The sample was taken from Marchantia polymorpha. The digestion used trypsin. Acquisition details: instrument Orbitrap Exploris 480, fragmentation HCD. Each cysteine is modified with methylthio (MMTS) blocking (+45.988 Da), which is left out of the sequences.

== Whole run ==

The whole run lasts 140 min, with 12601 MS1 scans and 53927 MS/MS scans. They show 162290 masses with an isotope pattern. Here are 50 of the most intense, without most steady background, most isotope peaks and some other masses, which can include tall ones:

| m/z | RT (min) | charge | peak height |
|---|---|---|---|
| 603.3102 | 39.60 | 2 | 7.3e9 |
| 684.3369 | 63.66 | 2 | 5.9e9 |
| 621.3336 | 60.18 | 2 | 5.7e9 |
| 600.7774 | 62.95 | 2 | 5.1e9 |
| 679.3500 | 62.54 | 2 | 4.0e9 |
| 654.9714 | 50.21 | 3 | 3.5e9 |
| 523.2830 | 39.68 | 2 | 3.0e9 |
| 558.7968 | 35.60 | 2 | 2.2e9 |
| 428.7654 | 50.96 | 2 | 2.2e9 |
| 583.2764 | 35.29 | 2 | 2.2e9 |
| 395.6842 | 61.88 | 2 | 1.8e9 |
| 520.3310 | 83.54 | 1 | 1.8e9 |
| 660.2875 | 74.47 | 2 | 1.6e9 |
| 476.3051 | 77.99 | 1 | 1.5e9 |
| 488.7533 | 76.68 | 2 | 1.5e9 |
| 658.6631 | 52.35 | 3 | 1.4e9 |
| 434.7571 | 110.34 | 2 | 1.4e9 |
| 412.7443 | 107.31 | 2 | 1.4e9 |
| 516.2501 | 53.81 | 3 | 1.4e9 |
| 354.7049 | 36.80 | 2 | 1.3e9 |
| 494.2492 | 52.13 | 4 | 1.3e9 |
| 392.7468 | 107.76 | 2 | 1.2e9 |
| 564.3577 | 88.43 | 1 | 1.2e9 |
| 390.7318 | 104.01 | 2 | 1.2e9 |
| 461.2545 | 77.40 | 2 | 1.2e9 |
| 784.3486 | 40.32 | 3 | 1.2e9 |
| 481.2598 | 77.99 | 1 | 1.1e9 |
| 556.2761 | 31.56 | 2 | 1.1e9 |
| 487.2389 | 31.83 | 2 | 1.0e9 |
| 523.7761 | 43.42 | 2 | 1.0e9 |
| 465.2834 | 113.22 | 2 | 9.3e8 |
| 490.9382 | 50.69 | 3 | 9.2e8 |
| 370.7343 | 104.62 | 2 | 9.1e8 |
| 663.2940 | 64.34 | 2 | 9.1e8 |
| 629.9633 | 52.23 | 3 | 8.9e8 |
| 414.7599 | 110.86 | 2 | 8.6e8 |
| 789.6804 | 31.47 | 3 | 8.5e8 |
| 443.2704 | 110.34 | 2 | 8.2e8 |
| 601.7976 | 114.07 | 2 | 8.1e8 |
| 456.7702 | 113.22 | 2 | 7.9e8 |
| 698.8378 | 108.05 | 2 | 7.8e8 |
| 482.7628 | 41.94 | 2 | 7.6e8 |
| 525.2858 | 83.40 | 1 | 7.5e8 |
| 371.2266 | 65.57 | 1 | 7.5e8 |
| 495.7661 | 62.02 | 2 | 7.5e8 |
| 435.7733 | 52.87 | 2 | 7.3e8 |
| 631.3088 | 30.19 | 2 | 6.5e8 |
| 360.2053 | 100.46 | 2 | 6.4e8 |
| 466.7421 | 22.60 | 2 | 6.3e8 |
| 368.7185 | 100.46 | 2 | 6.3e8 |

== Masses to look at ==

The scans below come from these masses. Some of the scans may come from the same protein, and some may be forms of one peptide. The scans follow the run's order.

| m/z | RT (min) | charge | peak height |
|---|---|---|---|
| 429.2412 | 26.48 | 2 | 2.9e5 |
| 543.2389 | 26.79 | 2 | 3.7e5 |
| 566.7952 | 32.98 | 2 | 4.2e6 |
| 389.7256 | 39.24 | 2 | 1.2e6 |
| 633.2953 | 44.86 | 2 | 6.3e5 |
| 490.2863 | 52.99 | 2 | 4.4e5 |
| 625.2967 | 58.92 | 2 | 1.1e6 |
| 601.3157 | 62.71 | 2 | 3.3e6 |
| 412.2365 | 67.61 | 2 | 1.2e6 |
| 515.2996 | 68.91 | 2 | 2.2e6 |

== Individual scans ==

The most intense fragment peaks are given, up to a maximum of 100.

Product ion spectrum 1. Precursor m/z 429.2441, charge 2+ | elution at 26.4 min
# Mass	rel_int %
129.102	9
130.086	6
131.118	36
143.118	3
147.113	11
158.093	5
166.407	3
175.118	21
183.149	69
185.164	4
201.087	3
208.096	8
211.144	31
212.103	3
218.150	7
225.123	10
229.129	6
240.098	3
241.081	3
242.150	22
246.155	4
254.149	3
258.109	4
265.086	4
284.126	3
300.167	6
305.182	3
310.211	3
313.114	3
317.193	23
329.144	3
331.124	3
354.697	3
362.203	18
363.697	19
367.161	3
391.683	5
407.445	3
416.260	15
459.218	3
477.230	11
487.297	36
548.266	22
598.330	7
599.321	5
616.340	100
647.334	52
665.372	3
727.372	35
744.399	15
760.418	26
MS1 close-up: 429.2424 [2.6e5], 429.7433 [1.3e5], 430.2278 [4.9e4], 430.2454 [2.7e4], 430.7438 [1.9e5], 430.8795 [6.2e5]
Interpretation: LQEAVAAR - 0.99
Protein: Chromatin-remodeling ATPase INO80 (AXG93_163s1330, A0A176VCC5)
Identified fragments:
- y1-NH3, 158.093
- y1, 175.118
- internal EA, 201.087
- b2-NH3, 225.123
- y2-NH3, 229.129
- internal QE-H2O, 240.098
- b2, 242.150
- y2, 246.155
- internal QE, 258.109
- y3-NH3, 300.167
- y3, 317.193
- internal QEA, 329.144
- y7-H2O(2+), 363.697
- y4, 416.260
- y5, 487.297
- y6-H2O, 598.330
- y6, 616.340
- y7-NH3, 727.372
- y7, 744.399

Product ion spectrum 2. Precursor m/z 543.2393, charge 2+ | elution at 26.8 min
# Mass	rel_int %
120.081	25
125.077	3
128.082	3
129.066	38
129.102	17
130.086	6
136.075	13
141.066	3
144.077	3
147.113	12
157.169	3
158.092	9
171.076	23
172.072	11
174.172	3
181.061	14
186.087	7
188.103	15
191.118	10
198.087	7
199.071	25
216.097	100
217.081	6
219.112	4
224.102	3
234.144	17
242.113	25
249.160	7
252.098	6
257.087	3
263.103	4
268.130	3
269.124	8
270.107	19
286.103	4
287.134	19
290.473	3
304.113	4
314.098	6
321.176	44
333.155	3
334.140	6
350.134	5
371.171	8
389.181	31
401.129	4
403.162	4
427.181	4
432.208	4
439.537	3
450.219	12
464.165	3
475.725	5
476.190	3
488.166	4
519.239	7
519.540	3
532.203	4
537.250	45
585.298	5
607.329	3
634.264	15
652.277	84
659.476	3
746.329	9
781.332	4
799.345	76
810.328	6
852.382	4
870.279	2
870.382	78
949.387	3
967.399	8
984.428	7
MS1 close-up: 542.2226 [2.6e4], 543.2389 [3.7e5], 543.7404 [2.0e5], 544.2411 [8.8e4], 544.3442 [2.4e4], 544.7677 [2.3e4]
Interpretation: TNAFDSESSK - 0.99
Protein: Chromatin-remodeling ATPase INO80 (AXG93_163s1330, A0A176VCC5)
Identified fragments:
- F immonium, 120.081
- y1-H2O, 129.102
- y1-NH3, 130.086
- y1, 147.113
- internal NA-CO, 158.092
- internal NA, 186.087
- a2, 188.103
- internal AF-CO, 191.118
- b2-H2O, 198.087
- b2-NH3, 199.071
- b2, 216.097
- internal SE, 217.081
- internal AF, 219.112
- y2, 234.144
- internal FD, 263.103
- b3-H2O, 269.124
- b3-NH3, 270.107
- internal SES-H2O, 286.103
- b3, 287.134
- internal SES, 304.113
- y3, 321.176
- internal NAF, 333.155
- internal AFD, 334.140
- internal FDS, 350.134
- y8-NH3(2+), 427.181
- y4-H2O, 432.208
- y4, 450.219
- y5-H2O, 519.239
- b5-NH3, 532.203
- y5, 537.250
- y6-H2O, 634.264
- y6, 652.277
- y7-H2O, 781.332
- y7, 799.345
- y8, 870.382
- y9-NH3, 967.399
- y9, 984.428

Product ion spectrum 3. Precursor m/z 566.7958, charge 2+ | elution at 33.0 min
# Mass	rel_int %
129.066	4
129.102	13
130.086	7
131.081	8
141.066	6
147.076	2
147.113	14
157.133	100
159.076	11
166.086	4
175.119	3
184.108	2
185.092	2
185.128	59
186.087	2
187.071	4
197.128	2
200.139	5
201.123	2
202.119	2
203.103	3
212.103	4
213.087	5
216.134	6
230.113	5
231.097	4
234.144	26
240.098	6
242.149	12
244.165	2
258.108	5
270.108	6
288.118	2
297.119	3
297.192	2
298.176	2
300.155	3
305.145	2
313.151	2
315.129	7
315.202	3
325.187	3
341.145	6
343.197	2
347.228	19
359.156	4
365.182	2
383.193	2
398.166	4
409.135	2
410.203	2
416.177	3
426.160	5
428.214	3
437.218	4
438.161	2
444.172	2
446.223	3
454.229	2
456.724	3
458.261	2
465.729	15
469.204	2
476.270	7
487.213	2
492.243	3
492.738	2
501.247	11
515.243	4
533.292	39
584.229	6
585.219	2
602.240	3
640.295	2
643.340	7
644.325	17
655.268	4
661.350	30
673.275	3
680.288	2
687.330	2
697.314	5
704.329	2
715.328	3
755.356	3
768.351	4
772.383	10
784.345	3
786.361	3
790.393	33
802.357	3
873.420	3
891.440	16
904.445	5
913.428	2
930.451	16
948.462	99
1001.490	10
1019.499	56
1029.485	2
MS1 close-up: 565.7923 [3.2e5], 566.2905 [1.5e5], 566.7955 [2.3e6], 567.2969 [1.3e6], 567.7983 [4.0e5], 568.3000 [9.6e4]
Interpretation: LAGTEQGELSK - 0.99
Protein: XS domain-containing protein (AXG93_4368s1930, A0A176VZC0)
Identified fragments:
- internal AG, 129.066
- y1-H2O, 129.102
- y1-NH3, 130.086
- internal GT-CO, 131.081
- internal GT-H2O, 141.066
- y1, 147.113
- a2, 157.133
- internal GT, 159.076
- b2, 185.128
- internal QG, 186.087
- internal GE, 187.071
- internal LS, 201.123
- internal TE-CO, 203.103
- internal AGT-H2O, 212.103
- internal TE-H2O, 213.087
- y2-H2O, 216.134
- internal AGT, 230.113
- internal TE, 231.097
- y2, 234.144
- internal EQ-H2O, 240.098
- b3, 242.149
- internal EQ, 258.108
- internal GTE-H2O, 270.108
- internal GTE, 288.118
- internal EQG-H2O, 297.119
- internal GEL, 300.155
- internal EQG, 315.129
- a4, 315.202
- b4-H2O, 325.187
- internal TEQ-H2O, 341.145
- b4, 343.197
- y3, 347.228
- internal TEQ, 359.156
- internal GTEQ, 416.177
- internal QGEL, 428.214
- y8-H2O(2+), 437.218
- internal EQGE, 444.172
- y8(2+), 446.223
- b5-H2O, 454.229
- y4-H2O, 458.261
- y9-H2O(2+), 465.729
- y4, 476.270
- y10-H2O(2+), 501.247
- y5, 533.292
- b7-NH3, 640.295
- y6-H2O, 643.340
- y6-NH3, 644.325
- y6, 661.350
- b8-H2O, 768.351
- y7-H2O, 772.383
- b8, 786.361
- y7, 790.393
- y8, 891.440
- y9-H2O, 930.451
- y9, 948.462
- y10-H2O, 1001.490
- y10, 1019.499

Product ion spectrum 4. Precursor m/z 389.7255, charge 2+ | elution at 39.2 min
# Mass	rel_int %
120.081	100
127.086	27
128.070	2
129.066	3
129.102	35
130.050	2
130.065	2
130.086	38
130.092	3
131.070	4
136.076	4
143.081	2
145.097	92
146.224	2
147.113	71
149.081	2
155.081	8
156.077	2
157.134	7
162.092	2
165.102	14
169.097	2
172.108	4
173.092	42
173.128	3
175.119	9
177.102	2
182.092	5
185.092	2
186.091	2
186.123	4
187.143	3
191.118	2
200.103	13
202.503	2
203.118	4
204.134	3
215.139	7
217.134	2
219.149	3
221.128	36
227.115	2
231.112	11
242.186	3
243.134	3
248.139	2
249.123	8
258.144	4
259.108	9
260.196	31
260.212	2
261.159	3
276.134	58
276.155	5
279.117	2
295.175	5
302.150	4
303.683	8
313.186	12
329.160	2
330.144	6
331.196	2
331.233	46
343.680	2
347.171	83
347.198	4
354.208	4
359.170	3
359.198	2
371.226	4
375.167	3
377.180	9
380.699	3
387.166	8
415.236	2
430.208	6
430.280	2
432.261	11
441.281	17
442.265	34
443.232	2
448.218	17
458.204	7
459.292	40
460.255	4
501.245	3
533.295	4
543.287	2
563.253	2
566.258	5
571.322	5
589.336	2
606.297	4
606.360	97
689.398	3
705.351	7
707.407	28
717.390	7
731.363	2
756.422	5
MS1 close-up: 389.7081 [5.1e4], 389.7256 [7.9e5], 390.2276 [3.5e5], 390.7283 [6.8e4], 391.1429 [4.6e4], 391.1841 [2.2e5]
Interpretation: ATFQAIK - 0.99
Protein: SET domain-containing protein (Mp_3g16330, A0AAF6B1F3)
Identified fragments:
- F immonium, 120.081
- y1-H2O, 129.102
- y1-NH3, 130.086
- a2, 145.097
- y1, 147.113
- b2-H2O, 155.081
- internal QA-CO, 172.108
- b2, 173.092
- internal QA, 200.103
- internal TF-CO, 221.128
- internal TF-H2O, 231.112
- y2-H2O, 242.186
- internal FQ-CO, 248.139
- internal TF, 249.123
- y2, 260.196
- internal FQ, 276.134
- b3-H2O, 302.150
- y5(2+), 303.683
- internal QAI, 313.186
- y3, 331.233
- internal FQA, 347.171
- y6(2+), 354.208
- internal TFQ-H2O, 359.170
- internal TFQ, 377.180
- b4-H2O, 430.208
- y4-H2O, 441.281
- y4-NH3, 442.265
- b4, 448.218
- y4, 459.292
- internal FQAI, 460.255
- b5-H2O, 501.245
- y5-NH3, 589.336
- y5, 606.360
- y6-H2O, 689.398
- y6, 707.407

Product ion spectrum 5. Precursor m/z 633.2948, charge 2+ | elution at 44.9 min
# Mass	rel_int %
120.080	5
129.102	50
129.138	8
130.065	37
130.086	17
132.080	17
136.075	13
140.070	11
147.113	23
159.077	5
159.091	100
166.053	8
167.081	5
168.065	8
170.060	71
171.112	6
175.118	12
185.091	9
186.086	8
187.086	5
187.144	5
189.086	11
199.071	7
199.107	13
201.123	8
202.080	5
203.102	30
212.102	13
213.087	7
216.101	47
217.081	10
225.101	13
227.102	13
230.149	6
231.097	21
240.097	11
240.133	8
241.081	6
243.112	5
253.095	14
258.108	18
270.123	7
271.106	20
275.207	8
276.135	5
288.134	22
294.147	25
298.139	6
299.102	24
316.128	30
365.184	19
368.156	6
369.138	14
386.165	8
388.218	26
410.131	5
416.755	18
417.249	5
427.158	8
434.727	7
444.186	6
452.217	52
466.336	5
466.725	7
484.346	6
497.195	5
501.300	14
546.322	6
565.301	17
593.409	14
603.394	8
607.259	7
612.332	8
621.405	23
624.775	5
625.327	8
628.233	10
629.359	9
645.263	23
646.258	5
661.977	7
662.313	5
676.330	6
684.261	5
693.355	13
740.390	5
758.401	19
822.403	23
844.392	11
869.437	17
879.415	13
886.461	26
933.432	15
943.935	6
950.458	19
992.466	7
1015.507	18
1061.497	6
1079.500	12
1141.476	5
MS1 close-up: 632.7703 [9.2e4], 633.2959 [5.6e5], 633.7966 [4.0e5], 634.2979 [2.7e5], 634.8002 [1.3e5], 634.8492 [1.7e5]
Interpretation: WEQEQISAM[+15.9949]K - 0.99
Protein: ABC transporter domain-containing protein (AXG93_698s1310, A0A176VG92)
Identified fragments:
- y1-H2O, 129.102
- y1-NH3, 130.086
- y1, 147.113
- W immonium, 159.091
- y2-CH4SO, 230.149
- y2-H2O, 276.135
- a2, 288.134
- y2, 294.147
- b2, 316.128
- y3, 365.184
- internal QEQ-H2O, 368.156
- internal QEQ, 386.165
- y4-CH4SO, 388.218
- b3-NH3, 427.158
- b3, 444.186
- y4, 452.217
- y8-H2O(2+), 466.725
- y5-CH4SO, 501.300
- y5, 565.301
- p-NH3(2+), 624.775
- y6-CH4SO, 629.359
- y6-NH3, 676.330
- b5-NH3, 684.261
- y6, 693.355
- y7-CH4SO, 758.401
- y7, 822.403
- y8-CH4SO, 886.461
- y8-NH3, 933.432
- y8, 950.458
- y9-CH4SO, 1015.507
- y9-H2O, 1061.497
- y9, 1079.500

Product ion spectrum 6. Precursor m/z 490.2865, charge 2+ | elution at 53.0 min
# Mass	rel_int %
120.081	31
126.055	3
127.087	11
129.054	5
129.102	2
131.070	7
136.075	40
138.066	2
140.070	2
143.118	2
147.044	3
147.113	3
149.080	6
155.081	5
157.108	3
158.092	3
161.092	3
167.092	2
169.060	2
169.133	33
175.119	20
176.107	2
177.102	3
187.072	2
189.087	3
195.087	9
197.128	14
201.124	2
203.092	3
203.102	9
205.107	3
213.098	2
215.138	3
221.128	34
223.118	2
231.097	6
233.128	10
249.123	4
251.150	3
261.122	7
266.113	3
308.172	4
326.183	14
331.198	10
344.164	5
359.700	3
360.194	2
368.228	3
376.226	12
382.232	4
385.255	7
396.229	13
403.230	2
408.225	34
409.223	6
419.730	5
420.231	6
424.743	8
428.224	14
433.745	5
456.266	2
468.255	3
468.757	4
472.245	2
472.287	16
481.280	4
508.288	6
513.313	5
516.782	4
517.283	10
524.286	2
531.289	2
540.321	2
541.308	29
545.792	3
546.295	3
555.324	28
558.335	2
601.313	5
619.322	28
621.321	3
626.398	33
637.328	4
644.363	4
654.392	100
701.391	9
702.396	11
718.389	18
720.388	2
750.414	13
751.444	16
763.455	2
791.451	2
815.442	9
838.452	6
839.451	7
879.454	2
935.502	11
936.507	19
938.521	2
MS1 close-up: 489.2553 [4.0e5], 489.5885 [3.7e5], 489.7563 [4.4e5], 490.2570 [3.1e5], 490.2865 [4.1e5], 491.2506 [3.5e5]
Interpretation: RAAEILHGL - 0.95
Protein: ABC transporter domain-containing protein (AXG93_698s1310, A0A176VG92)
Identified fragments:
- y3-H2O, 308.172
- y3, 326.183
- b7(2+), 396.229
- y8-H2O(2+), 403.230
- b8(2+), 424.743
- b4, 428.224
- p-H2O(2+), 481.280
- a5, 513.313
- b5-NH3, 524.286
- b5, 541.308
- a6, 626.398
- b6, 654.392
- a7, 763.455
- b7, 791.451

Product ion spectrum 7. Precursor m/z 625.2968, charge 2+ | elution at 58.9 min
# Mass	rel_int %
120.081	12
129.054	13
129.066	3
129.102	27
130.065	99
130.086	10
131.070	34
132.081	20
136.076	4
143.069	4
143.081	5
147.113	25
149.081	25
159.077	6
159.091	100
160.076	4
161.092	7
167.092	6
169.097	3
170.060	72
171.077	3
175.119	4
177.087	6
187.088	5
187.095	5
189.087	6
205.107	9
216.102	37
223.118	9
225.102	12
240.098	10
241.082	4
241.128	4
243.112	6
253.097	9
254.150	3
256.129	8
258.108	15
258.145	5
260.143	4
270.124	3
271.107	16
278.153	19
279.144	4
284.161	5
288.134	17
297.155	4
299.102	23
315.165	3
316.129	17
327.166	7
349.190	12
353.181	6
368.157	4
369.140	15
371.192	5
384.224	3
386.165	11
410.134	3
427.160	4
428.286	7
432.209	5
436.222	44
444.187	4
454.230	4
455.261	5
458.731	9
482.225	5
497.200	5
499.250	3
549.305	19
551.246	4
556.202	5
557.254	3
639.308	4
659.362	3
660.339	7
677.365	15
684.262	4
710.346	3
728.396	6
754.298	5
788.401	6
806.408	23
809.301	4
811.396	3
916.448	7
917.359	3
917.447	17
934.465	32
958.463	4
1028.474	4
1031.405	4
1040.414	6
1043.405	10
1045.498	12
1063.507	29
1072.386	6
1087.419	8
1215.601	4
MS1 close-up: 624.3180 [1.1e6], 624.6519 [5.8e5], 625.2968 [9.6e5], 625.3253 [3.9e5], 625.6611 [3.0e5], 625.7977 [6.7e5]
Relative to scan 5, this peptide measures about 16.00 Da lighter. Shared peaks include that scan's b2, b3 and y1. Shifted by that mass: that scan's y2 to 278.153, y3 to 349.190, y4 to 436.222, y5 to 549.305, y6 to 677.365.
Interpretation: WEQEQISAMK - 0.99
Protein: ABC transporter domain-containing protein (AXG93_698s1310, A0A176VG92)
Identified fragments:
- y1-H2O, 129.102
- y1-NH3, 130.086
- y1, 147.113
- W immonium, 159.091
- y2-H2O, 260.143
- y2, 278.153
- a2, 288.134
- b2, 316.129
- y3, 349.190
- internal EQI-H2O, 353.181
- internal QEQ-H2O, 368.157
- internal EQI, 371.192
- internal QEQ, 386.165
- b3-NH3, 427.160
- y4, 436.222
- b3, 444.187
- y8-H2O(2+), 458.731
- internal QEQI, 499.250
- y5, 549.305
- b4-NH3, 556.202
- y6-NH3, 660.339
- y6, 677.365
- b5-NH3, 684.262
- y7-H2O, 788.401
- y7, 806.408
- y8-H2O, 916.448
- y8-NH3, 917.447
- y8, 934.465
- y9-H2O, 1045.498
- y9, 1063.507

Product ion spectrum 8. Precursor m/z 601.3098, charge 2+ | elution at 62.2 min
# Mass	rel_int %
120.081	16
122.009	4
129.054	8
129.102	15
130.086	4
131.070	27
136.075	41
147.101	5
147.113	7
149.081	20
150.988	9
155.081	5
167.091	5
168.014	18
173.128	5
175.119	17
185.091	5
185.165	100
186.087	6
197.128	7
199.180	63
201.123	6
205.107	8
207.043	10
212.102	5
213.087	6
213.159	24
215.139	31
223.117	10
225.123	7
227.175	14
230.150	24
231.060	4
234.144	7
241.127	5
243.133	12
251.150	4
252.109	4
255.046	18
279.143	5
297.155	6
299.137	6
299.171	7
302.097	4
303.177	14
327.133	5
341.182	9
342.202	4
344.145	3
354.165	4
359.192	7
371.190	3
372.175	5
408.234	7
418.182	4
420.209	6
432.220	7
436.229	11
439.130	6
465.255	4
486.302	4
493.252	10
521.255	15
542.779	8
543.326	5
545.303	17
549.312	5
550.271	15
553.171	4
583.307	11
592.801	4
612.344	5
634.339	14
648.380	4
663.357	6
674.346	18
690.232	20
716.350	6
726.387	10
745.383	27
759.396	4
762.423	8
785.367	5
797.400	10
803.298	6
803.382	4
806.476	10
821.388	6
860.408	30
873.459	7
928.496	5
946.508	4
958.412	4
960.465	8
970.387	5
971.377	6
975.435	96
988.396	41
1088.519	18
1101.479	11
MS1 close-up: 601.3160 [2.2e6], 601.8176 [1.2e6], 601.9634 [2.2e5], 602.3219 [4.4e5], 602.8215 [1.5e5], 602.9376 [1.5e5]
Interpretation: LLDDAELEQR - 0.90
Protein: Chromatin-remodeling ATPase INO80 (AXG93_163s1330, A0A176VCC5)
Identified fragments:
- y1, 175.119
- a2, 199.180
- b2, 227.175
- internal DDA, 302.097
- y2, 303.177
- b3, 342.202
- internal LDD, 344.145
- internal ELE-H2O, 354.165
- internal LEQ, 371.190
- internal ELE, 372.175
- y3, 432.220
- y4, 545.303
- y5, 674.346
- y6, 745.383
- y7, 860.408
- y8-NH3, 958.412
- y8, 975.435
- y9, 1088.519

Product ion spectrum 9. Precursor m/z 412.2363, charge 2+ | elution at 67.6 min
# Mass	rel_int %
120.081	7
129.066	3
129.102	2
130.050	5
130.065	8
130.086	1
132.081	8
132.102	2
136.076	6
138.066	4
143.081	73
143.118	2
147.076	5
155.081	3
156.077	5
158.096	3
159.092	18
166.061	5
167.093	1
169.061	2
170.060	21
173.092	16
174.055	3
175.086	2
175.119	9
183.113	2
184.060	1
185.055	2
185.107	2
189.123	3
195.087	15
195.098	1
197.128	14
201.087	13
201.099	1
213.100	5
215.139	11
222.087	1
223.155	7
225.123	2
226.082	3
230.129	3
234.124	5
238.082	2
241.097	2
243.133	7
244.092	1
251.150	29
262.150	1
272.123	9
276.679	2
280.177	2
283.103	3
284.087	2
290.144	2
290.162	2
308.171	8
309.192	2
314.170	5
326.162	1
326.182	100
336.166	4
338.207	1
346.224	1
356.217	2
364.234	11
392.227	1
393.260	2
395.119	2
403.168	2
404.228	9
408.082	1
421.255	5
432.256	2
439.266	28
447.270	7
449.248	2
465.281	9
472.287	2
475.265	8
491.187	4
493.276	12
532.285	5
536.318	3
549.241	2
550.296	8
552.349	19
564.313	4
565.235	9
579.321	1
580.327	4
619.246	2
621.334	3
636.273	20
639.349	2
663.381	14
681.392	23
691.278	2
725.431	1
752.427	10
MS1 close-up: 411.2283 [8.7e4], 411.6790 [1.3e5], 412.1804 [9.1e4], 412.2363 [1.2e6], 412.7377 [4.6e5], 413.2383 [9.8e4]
Interpretation: AAEILHGL - 0.99
Protein: ABC transporter domain-containing protein (AXG93_698s1310, A0A176VG92)
Identified fragments:
- y1, 132.102
- b2, 143.081
- y2, 189.123
- b3, 272.123
- y5(2+), 276.679
- y3-H2O, 308.171
- internal AEI, 314.170
- y3, 326.182
- internal EIL-H2O, 338.207
- internal EIL, 356.217
- internal ILH, 364.234
- y4-H2O, 421.255
- y4, 439.266
- internal EILH, 493.276
- y5, 552.349
- y6-H2O, 663.381
- y6, 681.392
- y7, 752.427

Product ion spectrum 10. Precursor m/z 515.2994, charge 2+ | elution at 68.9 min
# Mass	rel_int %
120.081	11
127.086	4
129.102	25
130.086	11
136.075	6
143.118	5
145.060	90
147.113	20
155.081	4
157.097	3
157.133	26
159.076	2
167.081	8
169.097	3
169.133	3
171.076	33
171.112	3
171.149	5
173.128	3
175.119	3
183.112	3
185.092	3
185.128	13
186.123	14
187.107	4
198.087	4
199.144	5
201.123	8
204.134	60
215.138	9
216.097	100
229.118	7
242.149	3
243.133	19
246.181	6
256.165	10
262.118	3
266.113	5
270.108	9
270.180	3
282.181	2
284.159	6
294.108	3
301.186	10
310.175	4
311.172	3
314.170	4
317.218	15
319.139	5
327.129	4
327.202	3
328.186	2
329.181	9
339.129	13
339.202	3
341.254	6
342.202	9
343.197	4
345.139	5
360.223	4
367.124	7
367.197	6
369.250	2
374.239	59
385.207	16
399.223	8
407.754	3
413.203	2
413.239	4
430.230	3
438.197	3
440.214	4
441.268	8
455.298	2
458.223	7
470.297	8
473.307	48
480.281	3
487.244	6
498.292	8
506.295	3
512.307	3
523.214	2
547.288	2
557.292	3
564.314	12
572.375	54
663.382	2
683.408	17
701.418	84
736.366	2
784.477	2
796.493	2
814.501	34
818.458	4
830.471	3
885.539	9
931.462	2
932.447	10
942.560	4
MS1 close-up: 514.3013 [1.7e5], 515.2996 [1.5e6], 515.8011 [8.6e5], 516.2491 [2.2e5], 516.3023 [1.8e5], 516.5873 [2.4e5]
Interpretation: SGALEVVGIGK - 0.99
Protein: Chromatin-remodeling ATPase INO80 (AXG93_163s1330, A0A176VCC5)
Identified fragments:
- y1-H2O, 129.102
- y1-NH3, 130.086
- internal GI-CO, 143.118
- b2, 145.060
- y1, 147.113
- internal VG, 157.097
- internal AL-CO, 157.133
- internal GI, 171.112
- internal VV-CO, 171.149
- internal AL, 185.128
- y2-H2O, 186.123
- y2-NH3, 187.107
- b3-H2O, 198.087
- internal VV, 199.144
- internal EV-CO, 201.123
- y2, 204.134
- internal LE-CO, 215.138
- b3, 216.097
- internal EV, 229.118
- internal GAL, 242.149
- internal LE, 243.133
- internal VVG, 256.165
- internal VGI, 270.180
- a4, 301.186
- internal EVV-H2O, 310.175
- b4-H2O, 311.172
- internal ALE, 314.170
- y3, 317.218
- internal VGIG, 327.202
- internal EVV, 328.186
- b4, 329.181
- internal LEV, 342.202
- internal VVGI, 369.250
- y4, 374.239
- internal EVVG, 385.207
- y8(2+), 407.754
- internal ALEV, 413.239
- a5, 430.230
- b5-H2O, 440.214
- internal LEVV, 441.268
- b5, 458.223
- y5, 473.307
- p-H2O(2+), 506.295
- b6, 557.292
- y6, 572.375
- y7-H2O, 683.408
- y7, 701.418
- y8-H2O, 796.493
- y8, 814.501
- y9, 885.539
- y10, 942.560

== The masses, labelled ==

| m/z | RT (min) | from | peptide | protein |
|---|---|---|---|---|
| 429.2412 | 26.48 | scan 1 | LQEAVAAR | Chromatin-remodeling ATPase INO80 (A0A176VCC5) |
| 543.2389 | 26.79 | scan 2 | TNAFDSESSK | Chromatin-remodeling ATPase INO80 (A0A176VCC5) |
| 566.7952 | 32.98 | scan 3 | LAGTEQGELSK | XS domain-containing protein (A0A176VZC0) |
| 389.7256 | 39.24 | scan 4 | ATFQAIK | SET domain-containing protein (A0AAF6B1F3) |
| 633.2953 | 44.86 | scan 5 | WEQEQISAM[+15.9949]K | ABC transporter domain-containing protein (A0A176VG92) |
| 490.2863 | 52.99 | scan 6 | RAAEILHGL | ABC transporter domain-containing protein (A0A176VG92) |
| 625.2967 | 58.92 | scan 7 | WEQEQISAMK | ABC transporter domain-containing protein (A0A176VG92) |
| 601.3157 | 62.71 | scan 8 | LLDDAELEQR | Chromatin-remodeling ATPase INO80 (A0A176VCC5) |
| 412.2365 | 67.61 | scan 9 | AAEILHGL | ABC transporter domain-containing protein (A0A176VG92) |
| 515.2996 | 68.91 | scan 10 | SGALEVVGIGK | Chromatin-remodeling ATPase INO80 (A0A176VCC5) |

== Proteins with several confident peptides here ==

- Scans 1, 2, 8 and 10: 4 peptides of Chromatin-remodeling ATPase INO80 (AXG93_163s1330, A0A176VCC5). These scans cover residues 153-160, 621-630, 1506-1515 and 1765-1775 of its 1840 residues.
- Scans 5, 6, 7 and 9: 3 peptides of ABC transporter domain-containing protein (AXG93_698s1310, A0A176VG92). These scans cover residues 300-308 and 423-432 of its 702 residues.